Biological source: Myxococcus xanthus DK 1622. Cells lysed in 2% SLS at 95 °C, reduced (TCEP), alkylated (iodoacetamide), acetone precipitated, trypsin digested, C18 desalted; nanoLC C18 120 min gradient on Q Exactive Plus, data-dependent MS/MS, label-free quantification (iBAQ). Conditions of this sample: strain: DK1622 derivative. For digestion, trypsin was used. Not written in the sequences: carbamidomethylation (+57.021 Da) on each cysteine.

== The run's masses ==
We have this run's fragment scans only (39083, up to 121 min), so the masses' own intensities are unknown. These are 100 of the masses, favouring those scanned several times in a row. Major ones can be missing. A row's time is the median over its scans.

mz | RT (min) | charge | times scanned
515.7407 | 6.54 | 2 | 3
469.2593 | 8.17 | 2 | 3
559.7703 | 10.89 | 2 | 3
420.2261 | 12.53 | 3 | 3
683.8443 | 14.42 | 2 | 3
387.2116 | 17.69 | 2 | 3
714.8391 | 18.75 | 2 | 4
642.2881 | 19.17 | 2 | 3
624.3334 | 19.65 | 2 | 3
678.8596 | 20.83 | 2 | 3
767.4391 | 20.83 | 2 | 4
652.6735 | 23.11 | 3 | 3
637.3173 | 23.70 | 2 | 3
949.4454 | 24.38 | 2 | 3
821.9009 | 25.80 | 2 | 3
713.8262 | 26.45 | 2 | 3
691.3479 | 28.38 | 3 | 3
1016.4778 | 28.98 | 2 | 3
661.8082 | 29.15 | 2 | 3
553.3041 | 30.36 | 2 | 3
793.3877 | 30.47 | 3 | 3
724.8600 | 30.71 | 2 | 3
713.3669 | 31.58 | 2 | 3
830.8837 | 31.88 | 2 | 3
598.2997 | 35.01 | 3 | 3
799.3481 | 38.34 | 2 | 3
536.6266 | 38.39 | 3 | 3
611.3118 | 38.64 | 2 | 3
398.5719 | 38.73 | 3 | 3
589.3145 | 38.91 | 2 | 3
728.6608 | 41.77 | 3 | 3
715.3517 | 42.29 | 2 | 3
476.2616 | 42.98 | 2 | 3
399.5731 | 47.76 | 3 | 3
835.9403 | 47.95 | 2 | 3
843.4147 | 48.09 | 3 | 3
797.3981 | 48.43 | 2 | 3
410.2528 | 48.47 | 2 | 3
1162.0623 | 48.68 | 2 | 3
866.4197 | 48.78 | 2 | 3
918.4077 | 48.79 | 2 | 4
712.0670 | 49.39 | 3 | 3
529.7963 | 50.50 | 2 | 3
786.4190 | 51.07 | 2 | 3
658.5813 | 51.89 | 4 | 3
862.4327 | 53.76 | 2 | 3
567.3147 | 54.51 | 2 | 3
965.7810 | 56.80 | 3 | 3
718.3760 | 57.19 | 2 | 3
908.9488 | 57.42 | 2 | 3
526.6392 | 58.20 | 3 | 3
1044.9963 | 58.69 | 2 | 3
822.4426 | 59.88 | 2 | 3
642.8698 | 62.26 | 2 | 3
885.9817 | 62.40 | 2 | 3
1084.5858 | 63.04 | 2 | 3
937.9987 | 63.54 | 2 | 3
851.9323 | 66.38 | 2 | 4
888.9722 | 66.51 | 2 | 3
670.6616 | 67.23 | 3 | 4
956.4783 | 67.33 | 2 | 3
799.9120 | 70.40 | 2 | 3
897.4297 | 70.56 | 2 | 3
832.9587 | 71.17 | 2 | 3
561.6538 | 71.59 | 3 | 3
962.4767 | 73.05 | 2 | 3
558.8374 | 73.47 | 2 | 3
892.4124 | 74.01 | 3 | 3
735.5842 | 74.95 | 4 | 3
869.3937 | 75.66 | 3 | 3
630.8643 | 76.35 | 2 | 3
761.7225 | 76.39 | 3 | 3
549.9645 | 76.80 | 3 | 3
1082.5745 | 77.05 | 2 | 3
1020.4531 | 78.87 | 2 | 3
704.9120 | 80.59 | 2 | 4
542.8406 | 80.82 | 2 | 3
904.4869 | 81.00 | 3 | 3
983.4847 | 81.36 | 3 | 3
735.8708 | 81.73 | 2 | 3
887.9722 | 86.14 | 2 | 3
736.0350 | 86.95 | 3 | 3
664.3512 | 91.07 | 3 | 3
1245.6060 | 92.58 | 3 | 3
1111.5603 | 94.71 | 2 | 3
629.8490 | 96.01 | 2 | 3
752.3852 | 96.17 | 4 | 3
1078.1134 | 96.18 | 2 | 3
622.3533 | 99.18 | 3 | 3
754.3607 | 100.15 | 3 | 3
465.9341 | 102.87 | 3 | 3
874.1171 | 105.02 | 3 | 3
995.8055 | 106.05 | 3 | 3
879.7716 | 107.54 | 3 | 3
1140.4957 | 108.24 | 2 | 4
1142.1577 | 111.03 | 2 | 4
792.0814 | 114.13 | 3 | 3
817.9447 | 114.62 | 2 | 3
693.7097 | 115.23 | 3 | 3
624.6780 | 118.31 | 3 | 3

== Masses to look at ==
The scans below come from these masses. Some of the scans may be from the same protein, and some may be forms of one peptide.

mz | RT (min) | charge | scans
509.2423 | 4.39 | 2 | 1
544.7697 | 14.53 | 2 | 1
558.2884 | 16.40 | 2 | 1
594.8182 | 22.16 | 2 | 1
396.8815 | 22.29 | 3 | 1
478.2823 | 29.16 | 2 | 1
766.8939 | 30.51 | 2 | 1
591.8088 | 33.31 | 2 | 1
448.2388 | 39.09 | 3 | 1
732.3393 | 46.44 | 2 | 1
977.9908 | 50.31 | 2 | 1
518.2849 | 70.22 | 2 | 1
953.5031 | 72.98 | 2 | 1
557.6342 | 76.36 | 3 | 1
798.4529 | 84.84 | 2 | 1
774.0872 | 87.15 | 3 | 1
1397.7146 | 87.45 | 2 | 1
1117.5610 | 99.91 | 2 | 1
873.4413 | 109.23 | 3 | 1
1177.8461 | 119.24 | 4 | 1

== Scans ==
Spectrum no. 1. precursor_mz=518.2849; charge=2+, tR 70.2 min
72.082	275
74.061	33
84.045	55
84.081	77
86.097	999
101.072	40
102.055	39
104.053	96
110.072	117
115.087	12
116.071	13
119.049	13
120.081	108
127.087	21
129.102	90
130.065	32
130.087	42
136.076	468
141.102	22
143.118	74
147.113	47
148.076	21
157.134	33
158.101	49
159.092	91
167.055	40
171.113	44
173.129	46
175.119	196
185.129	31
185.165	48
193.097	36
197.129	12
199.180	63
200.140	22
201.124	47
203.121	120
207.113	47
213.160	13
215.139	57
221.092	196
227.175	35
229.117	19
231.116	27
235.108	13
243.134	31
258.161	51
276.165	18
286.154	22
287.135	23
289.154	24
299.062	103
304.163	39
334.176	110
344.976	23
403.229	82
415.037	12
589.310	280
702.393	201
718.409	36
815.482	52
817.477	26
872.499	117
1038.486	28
Proposed sequence: YGLLWVER - 99%
Fragment annotation: 175.119 [y1], 304.163 [y2], 403.229 [y3], 589.310 [y4], 702.393 [y5], 815.482 [y6], 872.499 [y7], 221.092 [b2], 334.176 [b3], 286.154 [y2-18], 287.135 [y2-17], 193.097 [a2], 143.118 [GL-28 internal], 171.113 [GL internal], 199.180 [LL-28 internal], 201.124 [VE-28 internal], 227.175 [LL internal], 229.117 [VE internal], 72.082 [imm. V], 84.045 [imm. E-18], 86.097 [imm. L/I], 102.055 [imm. E], 136.076 [imm. Y], 159.092 [imm. W]

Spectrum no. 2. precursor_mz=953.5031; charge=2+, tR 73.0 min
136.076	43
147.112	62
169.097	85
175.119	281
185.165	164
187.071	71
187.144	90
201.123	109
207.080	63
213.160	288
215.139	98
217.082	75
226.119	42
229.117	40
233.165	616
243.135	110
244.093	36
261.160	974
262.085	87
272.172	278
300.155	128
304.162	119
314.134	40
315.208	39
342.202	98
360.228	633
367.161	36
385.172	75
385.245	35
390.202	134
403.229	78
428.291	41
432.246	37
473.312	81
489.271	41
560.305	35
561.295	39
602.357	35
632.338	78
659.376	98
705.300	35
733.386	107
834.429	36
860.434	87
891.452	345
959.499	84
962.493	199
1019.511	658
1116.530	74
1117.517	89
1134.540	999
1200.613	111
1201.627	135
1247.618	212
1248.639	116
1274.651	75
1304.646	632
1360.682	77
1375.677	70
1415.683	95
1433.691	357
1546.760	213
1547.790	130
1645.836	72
Proposed sequence: FIVLEGLDGAGTTTQVER - 99%
Fragment annotation: 175.119 [y1], 304.162 [y2], 403.229 [y3], 632.338 [y5], 733.386 [y6], 834.429 [y7], 891.452 [y8], 962.493 [y9], 1019.511 [y10], 1134.540 [y11], 1247.618 [y12], 1304.646 [y13], 1433.691 [y14], 1546.760 [y15], 1645.836 [y16], 261.160 [b2], 360.228 [b3], 473.312 [b4], 602.357 [b5], 659.376 [b6], 1274.651 [b13], 1116.530 [y11-18], 1117.517 [y11-17], 1415.683 [y14-18], 233.165 [a2], 185.165 [IV-28 internal], 187.071 [EG internal], 201.123 [LD-28 internal], 213.160 [IV internal], 215.139 [LE-28 internal], 229.117 [LD internal], 243.135 [LE internal], 244.093 [DGA internal], 300.155 [LEG internal], 342.202 [VLE internal]

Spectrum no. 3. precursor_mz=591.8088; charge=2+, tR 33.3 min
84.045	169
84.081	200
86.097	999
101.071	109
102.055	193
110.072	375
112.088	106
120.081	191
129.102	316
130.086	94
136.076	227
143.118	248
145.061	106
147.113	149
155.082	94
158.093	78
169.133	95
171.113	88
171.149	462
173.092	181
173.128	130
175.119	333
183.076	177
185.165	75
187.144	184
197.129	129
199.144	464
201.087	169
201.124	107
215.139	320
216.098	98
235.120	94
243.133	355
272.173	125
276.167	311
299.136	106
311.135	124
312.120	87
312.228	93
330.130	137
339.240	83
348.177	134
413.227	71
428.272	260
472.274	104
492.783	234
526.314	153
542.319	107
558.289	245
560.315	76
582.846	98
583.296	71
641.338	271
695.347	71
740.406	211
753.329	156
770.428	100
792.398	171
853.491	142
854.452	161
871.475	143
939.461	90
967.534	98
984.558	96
Proposed sequence: EAELVDLHTR - 99%
Fragment annotation: 175.119 [y1], 276.167 [y2], 413.227 [y3], 526.314 [y4], 641.338 [y5], 740.406 [y6], 853.491 [y7], 201.087 [b2], 330.130 [b3], 158.093 [y1-17], 183.076 [b2-18], 312.120 [b3-18], 102.055 [a1], 173.092 [a2], 583.296 [precursor-17^2], 84.045 [imm. E-18], 86.097 [imm. L/I], 110.072 [imm. H], 112.088 [imm. R-17]
Likely co-fragmented peptide: VVLTGLGDRPR, 2+, precursor 591.85. Ions: 199.144 [b2], 272.173 [y2], 312.228 [b3], 428.272 [y3], 770.428 [y7], 871.475 [y8], 984.558 [y9]

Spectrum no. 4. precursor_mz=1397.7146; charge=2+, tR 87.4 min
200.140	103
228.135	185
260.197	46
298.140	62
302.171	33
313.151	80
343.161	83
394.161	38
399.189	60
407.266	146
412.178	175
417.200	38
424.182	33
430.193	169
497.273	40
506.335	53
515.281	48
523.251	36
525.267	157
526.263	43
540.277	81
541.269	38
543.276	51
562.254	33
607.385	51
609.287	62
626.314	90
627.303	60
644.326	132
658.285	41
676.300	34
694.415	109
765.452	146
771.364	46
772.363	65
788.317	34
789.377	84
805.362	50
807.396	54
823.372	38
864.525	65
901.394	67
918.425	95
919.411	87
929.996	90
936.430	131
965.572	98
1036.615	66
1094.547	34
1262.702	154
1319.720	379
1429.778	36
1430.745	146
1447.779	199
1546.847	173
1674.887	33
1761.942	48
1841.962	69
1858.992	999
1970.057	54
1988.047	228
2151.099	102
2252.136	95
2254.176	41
Proposed sequence: NLDSITYEPSQVQGPEATVASTVFIK - 99%
Fragment annotation: 260.197 [y2], 407.266 [y3], 506.335 [y4], 607.385 [y5], 694.415 [y6], 765.452 [y7], 864.525 [y8], 965.572 [y9], 1036.615 [y10], 1262.702 [y12], 1319.720 [y13], 1447.779 [y14], 1546.847 [y15], 1761.942 [y17], 1858.992 [y18], 929.996 [y18^2], 1988.047 [y19], 2151.099 [y20], 2252.136 [y21], 228.135 [b2], 343.161 [b3], 430.193 [b4], 543.276 [b5], 644.326 [b6], 807.396 [b7], 936.430 [b8], 1429.778 [y14-18], 1430.745 [y14-17], 1841.962 [y18-17], 412.178 [b4-18], 525.267 [b5-18], 626.314 [b6-18], 627.303 [b6-17], 789.377 [b7-18], 918.425 [b8-18], 919.411 [b8-17], 200.140 [a2], 515.281 [a5], 298.140 [PEA internal], 302.171 [SIT internal], 313.151 [PSQ internal], 394.161 [TYE internal], 399.189 [PEAT internal], 417.200 [DSIT internal], 540.277 [PSQVQ internal]

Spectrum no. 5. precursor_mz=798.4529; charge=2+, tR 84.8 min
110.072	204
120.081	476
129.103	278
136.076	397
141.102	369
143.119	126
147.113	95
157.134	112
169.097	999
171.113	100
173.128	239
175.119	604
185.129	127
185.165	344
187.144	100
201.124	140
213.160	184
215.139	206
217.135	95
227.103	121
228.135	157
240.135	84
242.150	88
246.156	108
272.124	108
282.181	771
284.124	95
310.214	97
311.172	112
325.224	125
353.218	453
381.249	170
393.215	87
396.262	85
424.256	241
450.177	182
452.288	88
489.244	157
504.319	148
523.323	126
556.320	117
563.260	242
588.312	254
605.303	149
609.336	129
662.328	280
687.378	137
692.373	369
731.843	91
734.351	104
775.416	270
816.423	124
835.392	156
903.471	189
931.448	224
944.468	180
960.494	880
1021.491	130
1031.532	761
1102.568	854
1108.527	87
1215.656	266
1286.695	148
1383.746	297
Proposed sequence: VLPALAAGQIVLCDR - 99%
Fragment annotation: 175.119 [y1], 450.177 [y3], 563.260 [y4], 662.328 [y5], 775.416 [y6], 903.471 [y7], 960.494 [y8], 1031.532 [y9], 1102.568 [y10], 1215.656 [y11], 1286.695 [y12], 1383.746 [y13], 692.373 [y13^2], 213.160 [b2], 310.214 [b3], 381.249 [b4], 185.165 [a2], 141.102 [PA-28 internal], 157.134 [AL-28 internal], 169.097 [PA internal], 185.129 [AL internal], 242.150 [QI internal], 282.181 [LPA internal], 353.218 [PALA internal], 424.256 [PALAA internal]

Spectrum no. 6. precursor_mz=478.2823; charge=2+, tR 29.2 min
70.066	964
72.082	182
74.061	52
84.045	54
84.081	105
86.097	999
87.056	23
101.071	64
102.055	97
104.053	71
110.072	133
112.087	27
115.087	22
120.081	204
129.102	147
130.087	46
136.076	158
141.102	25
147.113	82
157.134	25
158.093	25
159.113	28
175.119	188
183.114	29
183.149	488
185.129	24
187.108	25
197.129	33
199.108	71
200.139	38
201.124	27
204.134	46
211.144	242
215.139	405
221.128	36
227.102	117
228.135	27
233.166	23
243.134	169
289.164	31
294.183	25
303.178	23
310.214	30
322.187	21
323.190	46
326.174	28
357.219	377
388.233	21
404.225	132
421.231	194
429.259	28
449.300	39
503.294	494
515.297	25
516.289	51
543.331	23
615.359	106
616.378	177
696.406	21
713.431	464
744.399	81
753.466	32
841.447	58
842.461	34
Proposed sequence: LEPIVTQR - 99%
Fragment annotation: 175.119 [y1], 303.178 [y2], 404.225 [y3], 503.294 [y4], 616.378 [y5], 713.431 [y6], 357.219 [y6^2], 243.134 [b2], 158.093 [y1-17], 696.406 [y6-17], 215.139 [a2], 183.114 [VT-18 internal], 183.149 [PI-28 internal], 199.108 [EP-28 internal], 201.124 [VT internal], 211.144 [PI internal], 227.102 [EP internal], 310.214 [PIV internal], 70.066 [imm. P], 72.082 [imm. V], 74.061 [imm. T], 84.045 [imm. E-18], 86.097 [imm. L/I], 101.071 [imm. Q], 102.055 [imm. E], 112.087 [imm. R-17]

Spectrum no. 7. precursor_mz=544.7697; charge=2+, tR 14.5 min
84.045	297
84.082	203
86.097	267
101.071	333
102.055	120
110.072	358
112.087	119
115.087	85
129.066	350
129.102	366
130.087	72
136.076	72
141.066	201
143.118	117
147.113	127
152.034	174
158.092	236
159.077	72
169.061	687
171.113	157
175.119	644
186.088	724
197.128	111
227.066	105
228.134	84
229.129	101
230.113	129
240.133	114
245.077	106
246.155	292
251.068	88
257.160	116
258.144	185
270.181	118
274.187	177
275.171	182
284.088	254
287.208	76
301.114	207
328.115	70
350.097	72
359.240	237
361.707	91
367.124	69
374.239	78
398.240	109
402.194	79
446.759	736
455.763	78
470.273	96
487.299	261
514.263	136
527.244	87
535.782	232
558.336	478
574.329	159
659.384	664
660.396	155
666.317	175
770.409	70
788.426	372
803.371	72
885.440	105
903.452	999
Proposed sequence: GQDETAQLAR - 99%
Fragment annotation: 175.119 [y1], 246.155 [y2], 359.240 [y3], 487.299 [y4], 558.336 [y5], 659.384 [y6], 788.426 [y7], 903.452 [y8], 186.088 [b2], 301.114 [b3], 229.129 [y2-17], 470.273 [y4-17], 770.409 [y7-18], 885.440 [y8-18], 169.061 [b2-17], 284.088 [b3-17], 158.092 [a2], 227.066 [DE-18 internal], 245.077 [DE internal], 84.045 [imm. E-18], 86.097 [imm. L/I], 101.071 [imm. Q], 102.055 [imm. E], 112.087 [imm. R-17]

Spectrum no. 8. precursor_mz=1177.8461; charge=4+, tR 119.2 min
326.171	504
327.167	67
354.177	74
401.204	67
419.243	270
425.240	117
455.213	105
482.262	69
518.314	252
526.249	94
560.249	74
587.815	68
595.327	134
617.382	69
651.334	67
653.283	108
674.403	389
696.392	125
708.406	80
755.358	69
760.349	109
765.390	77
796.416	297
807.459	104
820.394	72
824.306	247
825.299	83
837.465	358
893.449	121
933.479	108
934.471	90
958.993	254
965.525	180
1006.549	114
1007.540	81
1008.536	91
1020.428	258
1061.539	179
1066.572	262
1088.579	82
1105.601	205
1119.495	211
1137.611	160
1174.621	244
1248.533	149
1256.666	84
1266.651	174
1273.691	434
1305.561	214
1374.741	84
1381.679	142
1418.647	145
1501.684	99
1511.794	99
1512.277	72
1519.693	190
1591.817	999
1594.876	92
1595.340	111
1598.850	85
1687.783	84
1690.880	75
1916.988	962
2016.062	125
Proposed sequence: unidentified

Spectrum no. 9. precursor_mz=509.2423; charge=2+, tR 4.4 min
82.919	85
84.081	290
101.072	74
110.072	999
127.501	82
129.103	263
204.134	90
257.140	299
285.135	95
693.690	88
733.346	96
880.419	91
Proposed sequence: HFGSQEQGK - 90%
Fragment annotation: 204.134 [y2], 733.346 [y7], 880.419 [y8], 285.135 [b2], 129.103 [y1-18], 257.140 [a2], 84.081 [imm. K-17], 101.072 [imm. Q], 110.072 [imm. H]

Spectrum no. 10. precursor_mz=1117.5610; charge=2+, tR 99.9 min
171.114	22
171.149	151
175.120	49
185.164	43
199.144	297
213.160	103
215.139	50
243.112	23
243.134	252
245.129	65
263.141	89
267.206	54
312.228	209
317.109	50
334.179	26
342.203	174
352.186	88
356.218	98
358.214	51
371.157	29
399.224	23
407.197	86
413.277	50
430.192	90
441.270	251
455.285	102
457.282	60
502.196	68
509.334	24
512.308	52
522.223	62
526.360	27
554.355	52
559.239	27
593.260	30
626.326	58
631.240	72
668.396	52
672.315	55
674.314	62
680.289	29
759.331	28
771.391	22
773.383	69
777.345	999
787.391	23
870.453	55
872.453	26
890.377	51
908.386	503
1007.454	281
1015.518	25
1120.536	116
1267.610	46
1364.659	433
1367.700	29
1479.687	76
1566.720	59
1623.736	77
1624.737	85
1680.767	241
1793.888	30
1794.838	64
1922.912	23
Proposed sequence: VVLELGGSDPFIVMPSADMEK - 99%
Fragment annotation: 407.197 [y3], 522.223 [y4], 593.260 [y5], 680.289 [y6], 777.345 [y7], 908.386 [y8], 1007.454 [y9], 1120.536 [y10], 1267.610 [y11], 1364.659 [y12], 1479.687 [y13], 1566.720 [y14], 1623.736 [y15], 1680.767 [y16], 199.144 [b2], 312.228 [b3], 441.270 [b4], 554.355 [b5], 668.396 [b7], 870.453 [b9], 759.331 [y7-18], 890.377 [y8-18], 674.314 [y12-17^2], 171.149 [a2], 413.277 [a4], 526.360 [a5], 171.114 [LG internal], 185.164 [VL-28 internal], 213.160 [VL internal], 215.139 [LE-28 internal], 243.134 [LE internal], 245.129 [PF internal], 317.109 [GGSD internal], 342.203 [VLE internal], 356.218 [LEL internal], 358.214 [PFI internal], 371.157 [PSAD internal], 455.285 [VLEL internal], 457.282 [PFIV internal], 502.196 [PSADM internal], 631.240 [PSADME internal], 1624.737 [y15 M+1]

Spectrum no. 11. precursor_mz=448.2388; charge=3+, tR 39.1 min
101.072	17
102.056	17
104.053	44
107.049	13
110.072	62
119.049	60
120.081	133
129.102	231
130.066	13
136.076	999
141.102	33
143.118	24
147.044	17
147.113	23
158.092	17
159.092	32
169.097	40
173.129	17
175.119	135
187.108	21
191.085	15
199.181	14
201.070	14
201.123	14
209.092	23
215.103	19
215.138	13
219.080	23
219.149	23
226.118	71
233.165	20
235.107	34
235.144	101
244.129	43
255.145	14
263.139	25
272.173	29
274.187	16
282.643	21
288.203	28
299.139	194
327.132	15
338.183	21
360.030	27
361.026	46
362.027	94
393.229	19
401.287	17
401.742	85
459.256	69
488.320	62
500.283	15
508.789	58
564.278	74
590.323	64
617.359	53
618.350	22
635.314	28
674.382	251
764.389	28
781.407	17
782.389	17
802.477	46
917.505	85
Proposed sequence: YYVDKGESLLR - 99%
Fragment annotation: 175.119 [y1], 288.203 [y2], 401.287 [y3], 488.320 [y4], 617.359 [y5], 674.382 [y6], 802.477 [y7], 401.742 [y7^2], 917.505 [y8], 459.256 [y8^2], 508.789 [y9^2], 590.323 [y10^2], 327.132 [b2], 158.092 [y1-17], 393.229 [y7-17^2], 299.139 [a2], 173.129 [SL-28 internal], 187.108 [VD-28 internal], 201.123 [SL internal], 215.103 [VD internal], 235.144 [YV-28 internal], 244.129 [DK internal], 263.139 [YV internal], 102.056 [imm. E], 136.076 [imm. Y]

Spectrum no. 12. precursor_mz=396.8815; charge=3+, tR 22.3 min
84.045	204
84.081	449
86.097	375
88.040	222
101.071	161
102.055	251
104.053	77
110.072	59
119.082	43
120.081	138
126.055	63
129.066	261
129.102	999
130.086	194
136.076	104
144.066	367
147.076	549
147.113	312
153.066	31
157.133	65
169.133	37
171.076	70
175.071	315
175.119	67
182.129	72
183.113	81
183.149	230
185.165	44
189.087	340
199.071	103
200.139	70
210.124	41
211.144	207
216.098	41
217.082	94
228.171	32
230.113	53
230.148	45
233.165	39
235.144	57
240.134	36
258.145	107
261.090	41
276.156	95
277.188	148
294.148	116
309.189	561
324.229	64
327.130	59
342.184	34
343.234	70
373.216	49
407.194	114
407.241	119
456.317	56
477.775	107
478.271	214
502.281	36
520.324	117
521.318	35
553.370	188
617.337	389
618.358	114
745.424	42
Proposed sequence: DTQVKPLMEK - 99%
Fragment annotation: 147.113 [y1], 276.156 [y2], 407.194 [y3], 617.337 [y5], 745.424 [y6], 373.216 [y6^2], 217.082 [b2], 129.102 [y1-18], 130.086 [y1-17], 258.145 [y2-18], 477.775 [y8-18^2], 478.271 [y8-17^2], 199.071 [b2-18], 327.130 [b3-18], 88.040 [a1], 189.087 [a2], 342.184 [PLM internal], 84.045 [imm. E-18], 84.081 [imm. K-17], 86.097 [imm. L/I], 101.071 [imm. Q], 102.055 [imm. E], 104.053 [imm. M]

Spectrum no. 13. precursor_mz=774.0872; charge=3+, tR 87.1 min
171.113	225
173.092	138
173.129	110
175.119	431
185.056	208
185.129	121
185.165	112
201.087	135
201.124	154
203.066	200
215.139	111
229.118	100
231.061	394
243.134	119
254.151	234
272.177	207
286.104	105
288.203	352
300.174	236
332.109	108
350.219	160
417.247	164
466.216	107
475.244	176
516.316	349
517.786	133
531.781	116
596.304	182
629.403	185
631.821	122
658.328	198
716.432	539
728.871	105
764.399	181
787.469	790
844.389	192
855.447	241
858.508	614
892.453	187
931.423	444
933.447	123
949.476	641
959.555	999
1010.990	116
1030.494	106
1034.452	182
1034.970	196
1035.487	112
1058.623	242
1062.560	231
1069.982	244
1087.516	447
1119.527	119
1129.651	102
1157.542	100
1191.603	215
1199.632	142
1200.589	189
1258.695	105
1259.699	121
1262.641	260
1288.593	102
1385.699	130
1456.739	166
Proposed sequence: IVHIDGEQGIEAVTAASLVEIR - 99%
Fragment annotation: 175.119 [y1], 288.203 [y2], 417.247 [y3], 516.316 [y4], 629.403 [y5], 716.432 [y6], 787.469 [y7], 858.508 [y8], 959.555 [y9], 1058.623 [y10], 1129.651 [y11], 1258.695 [y12], 350.219 [b3], 764.399 [b7], 892.453 [b8], 949.476 [b9], 475.244 [b9^2], 1062.560 [b10], 531.781 [b10^2], 1191.603 [b11], 596.304 [b11^2], 1262.641 [b12], 631.821 [b12^2], 185.165 [a2], 171.113 [GI internal], 173.092 [TA internal], 173.129 [VT-28 internal], 201.087 [EA internal], 201.124 [VT internal], 215.139 [IE-28 internal], 229.118 [ID internal], 243.134 [IE internal], 1259.699 [y12 M+1]

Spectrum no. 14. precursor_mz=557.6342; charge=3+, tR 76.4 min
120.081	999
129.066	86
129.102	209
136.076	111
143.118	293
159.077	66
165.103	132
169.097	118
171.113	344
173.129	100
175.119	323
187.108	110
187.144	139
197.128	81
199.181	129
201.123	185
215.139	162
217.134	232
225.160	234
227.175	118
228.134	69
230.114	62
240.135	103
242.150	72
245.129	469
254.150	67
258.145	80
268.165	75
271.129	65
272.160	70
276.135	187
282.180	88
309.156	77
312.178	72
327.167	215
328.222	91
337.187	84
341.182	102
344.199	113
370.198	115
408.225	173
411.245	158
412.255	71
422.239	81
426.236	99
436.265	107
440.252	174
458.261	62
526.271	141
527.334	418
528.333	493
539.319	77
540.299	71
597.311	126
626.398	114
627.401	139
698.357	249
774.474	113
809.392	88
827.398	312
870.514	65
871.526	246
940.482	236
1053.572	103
Proposed sequence: GAFQTLLIETADVHR - 99%
Fragment annotation: 175.119 [y1], 312.178 [y2], 411.245 [y3], 526.271 [y4], 597.311 [y5], 698.357 [y6], 827.398 [y7], 940.482 [y8], 1053.572 [y9], 129.066 [b2], 276.135 [b3], 809.392 [y7-18], 328.222 [TLL internal], 120.081 [imm. F]

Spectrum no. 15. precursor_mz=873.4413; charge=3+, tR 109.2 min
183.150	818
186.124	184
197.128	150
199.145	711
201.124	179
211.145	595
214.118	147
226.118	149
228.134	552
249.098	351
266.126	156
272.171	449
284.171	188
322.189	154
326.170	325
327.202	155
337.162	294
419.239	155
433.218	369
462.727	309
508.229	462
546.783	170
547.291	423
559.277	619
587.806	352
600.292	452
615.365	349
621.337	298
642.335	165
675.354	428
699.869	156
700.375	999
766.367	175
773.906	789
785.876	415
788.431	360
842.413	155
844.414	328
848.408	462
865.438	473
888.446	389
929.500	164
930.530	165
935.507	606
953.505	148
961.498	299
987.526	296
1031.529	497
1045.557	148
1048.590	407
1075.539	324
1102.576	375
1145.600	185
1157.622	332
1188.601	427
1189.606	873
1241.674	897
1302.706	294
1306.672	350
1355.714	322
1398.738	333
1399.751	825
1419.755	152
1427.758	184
Proposed sequence: HAHNVPQCALALEELFLQAGFPR - 90%
Fragment annotation: 272.171 [y2], 419.239 [y3], 547.291 [y5], 675.354 [y6], 788.431 [y7], 935.507 [y8], 1048.590 [y9], 1306.672 [y11], 1419.755 [y12], 559.277 [b5], 508.229 [b9^2], 600.292 [b11^2], 785.876 [b14^2], 842.413 [b15^2], 766.367 [b7-18]

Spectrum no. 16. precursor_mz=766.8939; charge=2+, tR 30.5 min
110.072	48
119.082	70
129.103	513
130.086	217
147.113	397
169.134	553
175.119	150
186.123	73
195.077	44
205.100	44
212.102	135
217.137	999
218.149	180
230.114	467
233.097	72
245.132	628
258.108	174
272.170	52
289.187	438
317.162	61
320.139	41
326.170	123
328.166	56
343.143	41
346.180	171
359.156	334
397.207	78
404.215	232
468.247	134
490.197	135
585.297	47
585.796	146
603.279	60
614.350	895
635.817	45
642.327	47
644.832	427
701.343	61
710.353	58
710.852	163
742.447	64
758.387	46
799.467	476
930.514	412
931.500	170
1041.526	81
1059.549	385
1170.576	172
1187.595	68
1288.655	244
Proposed sequence: IMTQEMGKPIDAAK - 99%
Fragment annotation: 147.113 [y1], 218.149 [y2], 289.187 [y3], 404.215 [y4], 614.350 [y6], 742.447 [y7], 799.467 [y8], 930.514 [y9], 1059.549 [y10], 1288.655 [y12], 644.832 [y12^2], 710.353 [y13^2], 245.132 [b2], 346.180 [b3], 603.279 [b5], 129.103 [y1-18], 130.086 [y1-17], 1170.576 [y11-17], 585.297 [y11-18^2], 585.796 [y11-17^2], 701.343 [y13-18^2], 328.166 [b3-18], 217.137 [a2], 758.387 [precursor-17^2], 186.123 [GK internal], 205.100 [MT-28 internal], 212.102 [TQ-18 internal], 230.114 [TQ internal], 233.097 [MT internal], 258.108 [QE internal], 317.162 [MGK internal], 326.170 [PID internal], 359.156 [TQE internal], 397.207 [PIDA internal], 468.247 [PIDAA internal], 490.197 [MTQE internal]

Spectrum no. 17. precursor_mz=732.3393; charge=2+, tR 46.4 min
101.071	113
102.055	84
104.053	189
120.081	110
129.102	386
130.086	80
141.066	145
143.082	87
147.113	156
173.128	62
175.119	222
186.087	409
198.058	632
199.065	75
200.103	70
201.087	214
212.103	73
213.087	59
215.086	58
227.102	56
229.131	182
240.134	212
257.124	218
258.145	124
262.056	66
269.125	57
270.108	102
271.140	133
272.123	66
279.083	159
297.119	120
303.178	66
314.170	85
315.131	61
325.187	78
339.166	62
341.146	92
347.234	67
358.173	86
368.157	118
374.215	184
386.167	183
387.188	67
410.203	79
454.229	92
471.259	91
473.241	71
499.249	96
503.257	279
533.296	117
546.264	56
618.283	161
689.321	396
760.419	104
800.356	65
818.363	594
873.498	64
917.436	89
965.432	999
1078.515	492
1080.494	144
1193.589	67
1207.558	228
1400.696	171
Proposed sequence: GGAAELFEADEAQR - 99%
Fragment annotation: 175.119 [y1], 303.178 [y2], 374.215 [y3], 503.257 [y4], 618.283 [y5], 689.321 [y6], 818.363 [y7], 965.432 [y8], 1078.515 [y9], 1207.558 [y10], 186.087 [b3], 257.124 [b4], 386.167 [b5], 499.249 [b6], 800.356 [y7-18], 368.157 [b5-18], 229.131 [a4], 358.173 [a5], 471.259 [a6], 143.082 [AA internal], 200.103 [AQ internal], 201.087 [AE internal], 272.123 [AAE internal], 314.170 [AEL internal], 101.071 [imm. Q], 102.055 [imm. E], 120.081 [imm. F]

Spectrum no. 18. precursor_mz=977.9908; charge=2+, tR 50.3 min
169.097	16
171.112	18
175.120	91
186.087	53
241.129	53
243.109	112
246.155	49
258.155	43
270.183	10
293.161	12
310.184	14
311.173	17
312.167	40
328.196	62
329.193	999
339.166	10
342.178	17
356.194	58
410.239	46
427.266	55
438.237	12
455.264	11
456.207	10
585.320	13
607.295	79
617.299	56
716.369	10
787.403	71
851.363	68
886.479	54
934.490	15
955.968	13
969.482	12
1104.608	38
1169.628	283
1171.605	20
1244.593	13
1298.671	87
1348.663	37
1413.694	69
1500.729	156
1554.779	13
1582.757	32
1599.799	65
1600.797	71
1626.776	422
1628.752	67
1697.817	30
Proposed sequence: unidentified

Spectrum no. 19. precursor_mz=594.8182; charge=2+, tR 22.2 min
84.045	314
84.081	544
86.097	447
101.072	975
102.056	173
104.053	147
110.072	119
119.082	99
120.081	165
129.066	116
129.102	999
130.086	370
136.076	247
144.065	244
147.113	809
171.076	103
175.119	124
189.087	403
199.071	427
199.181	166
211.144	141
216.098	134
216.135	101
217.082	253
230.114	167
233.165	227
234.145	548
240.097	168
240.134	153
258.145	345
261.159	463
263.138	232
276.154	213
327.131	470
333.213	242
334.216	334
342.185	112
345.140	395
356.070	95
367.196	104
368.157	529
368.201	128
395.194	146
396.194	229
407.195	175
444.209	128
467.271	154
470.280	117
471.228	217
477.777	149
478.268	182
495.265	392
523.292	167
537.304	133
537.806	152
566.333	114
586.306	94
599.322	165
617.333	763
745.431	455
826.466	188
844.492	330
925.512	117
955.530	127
The same neutral mass as scan 12, in a different charge state and at about the same time. The peaks in common include that scan's b2, y1, y2, y3, y5 and y6.
Proposed sequence: DTQVKPLMEK - 99%
Fragment annotation: 147.113 [y1], 276.154 [y2], 407.195 [y3], 617.333 [y5], 745.431 [y6], 844.492 [y7], 537.304 [y9^2], 217.082 [b2], 345.140 [b3], 444.209 [b4], 129.102 [y1-18], 130.086 [y1-17], 258.145 [y2-18], 599.322 [y5-18], 955.530 [y8-17], 477.777 [y8-18^2], 478.268 [y8-17^2], 199.071 [b2-18], 327.131 [b3-18], 189.087 [a2], 586.306 [precursor-17^2], 211.144 [PL internal], 230.114 [TQ internal], 342.185 [PLM internal], 470.280 [KPLM internal], 471.228 [PLME internal], 84.045 [imm. E-18], 84.081 [imm. K-17], 86.097 [imm. L/I], 101.072 [imm. Q], 102.056 [imm. E], 104.053 [imm. M], 537.806 [y9^2 M+1]

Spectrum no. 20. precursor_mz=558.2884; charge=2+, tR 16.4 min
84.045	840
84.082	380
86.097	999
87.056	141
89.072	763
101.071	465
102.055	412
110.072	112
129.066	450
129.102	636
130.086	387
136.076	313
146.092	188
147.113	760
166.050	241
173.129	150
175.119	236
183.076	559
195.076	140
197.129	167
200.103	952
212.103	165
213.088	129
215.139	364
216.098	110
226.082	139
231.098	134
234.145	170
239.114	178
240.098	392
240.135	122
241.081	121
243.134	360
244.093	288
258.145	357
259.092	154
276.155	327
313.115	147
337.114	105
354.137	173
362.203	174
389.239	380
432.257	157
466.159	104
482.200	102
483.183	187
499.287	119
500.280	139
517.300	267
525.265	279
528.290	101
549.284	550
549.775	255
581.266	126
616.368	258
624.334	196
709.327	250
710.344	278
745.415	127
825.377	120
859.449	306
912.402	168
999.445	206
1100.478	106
Proposed sequence: QQNEVQLEK - 99%
Fragment annotation: 147.113 [y1], 276.155 [y2], 389.239 [y3], 517.300 [y4], 616.368 [y5], 745.415 [y6], 859.449 [y7], 129.102 [y1-18], 130.086 [y1-17], 258.145 [y2-18], 499.287 [y4-18], 239.114 [b2-18], 240.098 [b2-17], 354.137 [b3-17], 482.200 [b4-18], 483.183 [b4-17], 581.266 [b5-18], 709.327 [b6-18], 101.071 [a1], 549.284 [precursor-18^2], 549.775 [precursor-17^2], 84.045 [imm. E-18], 84.082 [imm. K-17], 86.097 [imm. L/I], 87.056 [imm. N], 102.055 [imm. E]
Likely co-fragmented peptide: AQIEETSSDYDREK, 3+, precursor 557.59. Ions: 200.103 [b2], 432.257 [y3], 710.344 [y5], 825.377 [y6], 912.402 [y7], 999.445 [y8]

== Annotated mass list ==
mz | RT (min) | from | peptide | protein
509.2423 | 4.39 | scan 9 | HFGSQEQGK | Toluene tolerance protein (Q1CY82)
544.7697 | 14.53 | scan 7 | GQDETAQLAR | Methyl-accepting chemotaxis protein (Q1CX08)
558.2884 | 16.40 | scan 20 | QQNEVQLEK | Methyl-accepting chemotaxis protein (Q1CX08)
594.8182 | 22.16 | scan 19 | DTQVKPLMEK | Toluene tolerance protein (Q1CY82)
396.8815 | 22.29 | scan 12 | DTQVKPLMEK | Toluene tolerance protein (Q1CY82)
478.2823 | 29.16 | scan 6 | LEPIVTQR | Methyl-accepting chemotaxis protein (Q1CX08)
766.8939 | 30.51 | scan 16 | IMTQEMGKPIDAAK | Aldehyde dehydrogenase family protein (Q1DEP8)
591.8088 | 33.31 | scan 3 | EAELVDLHTR | Uncharacterized protein (Q1D5V6)
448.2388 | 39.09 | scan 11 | YYVDKGESLLR | Aldehyde dehydrogenase family protein (Q1DEP8)
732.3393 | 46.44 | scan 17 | GGAAELFEADEAQR | k2ap1
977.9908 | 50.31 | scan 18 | unlabelled | -
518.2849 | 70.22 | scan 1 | YGLLWVER | Zinc ribbon domain-containing protein (Q1DAV4)
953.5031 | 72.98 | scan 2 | FIVLEGLDGAGTTTQVER | k2ap1
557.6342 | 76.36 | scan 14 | GAFQTLLIETADVHR | Aldehyde dehydrogenase family protein (Q1DEP8)
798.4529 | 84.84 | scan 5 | VLPALAAGQIVLCDR | k2ap1
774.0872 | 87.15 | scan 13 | IVHIDGEQGIEAVTAASLVEIR | k2ap1
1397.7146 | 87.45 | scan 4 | NLDSITYEPSQVQGPEATVASTVFIK | Toluene tolerance protein (Q1CY82)
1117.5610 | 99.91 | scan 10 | VVLELGGSDPFIVMPSADMEK | Aldehyde dehydrogenase family protein (Q1DEP8)
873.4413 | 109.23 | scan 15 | HAHNVPQCALALEELFLQAGFPR | Aldehyde dehydrogenase family protein (Q1DEP8)
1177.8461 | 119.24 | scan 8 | unlabelled | -

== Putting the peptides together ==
- Scans 2, 5, 13 and 17: 4 peptides of Thymidylate kinase (k2ap1, Q6B970). These scans cover residues 16-33, 98-112, 161-174 and 193-214 of its 221 residues.
- Scans 4, 9, 12 and 19: 3 peptides of Toluene tolerance protein (MXAN_6518, Q1CY82). These scans cover residues 50-58, 98-123 and 162-171 of its 191 residues.
- Scans 6, 7 and 20: 3 peptides of Methyl-accepting chemotaxis protein (MXAN_6950, Q1CX08). These scans cover residues 109-116, 233-242 and 252-260 of its 547 residues.
- Scans 10, 11, 14, 15 and 16: 5 peptides of Aldehyde dehydrogenase family protein (MXAN_0607, Q1DEP8). These scans cover residues 68-81, 93-103, 155-192 and 225-245 of its 471 residues.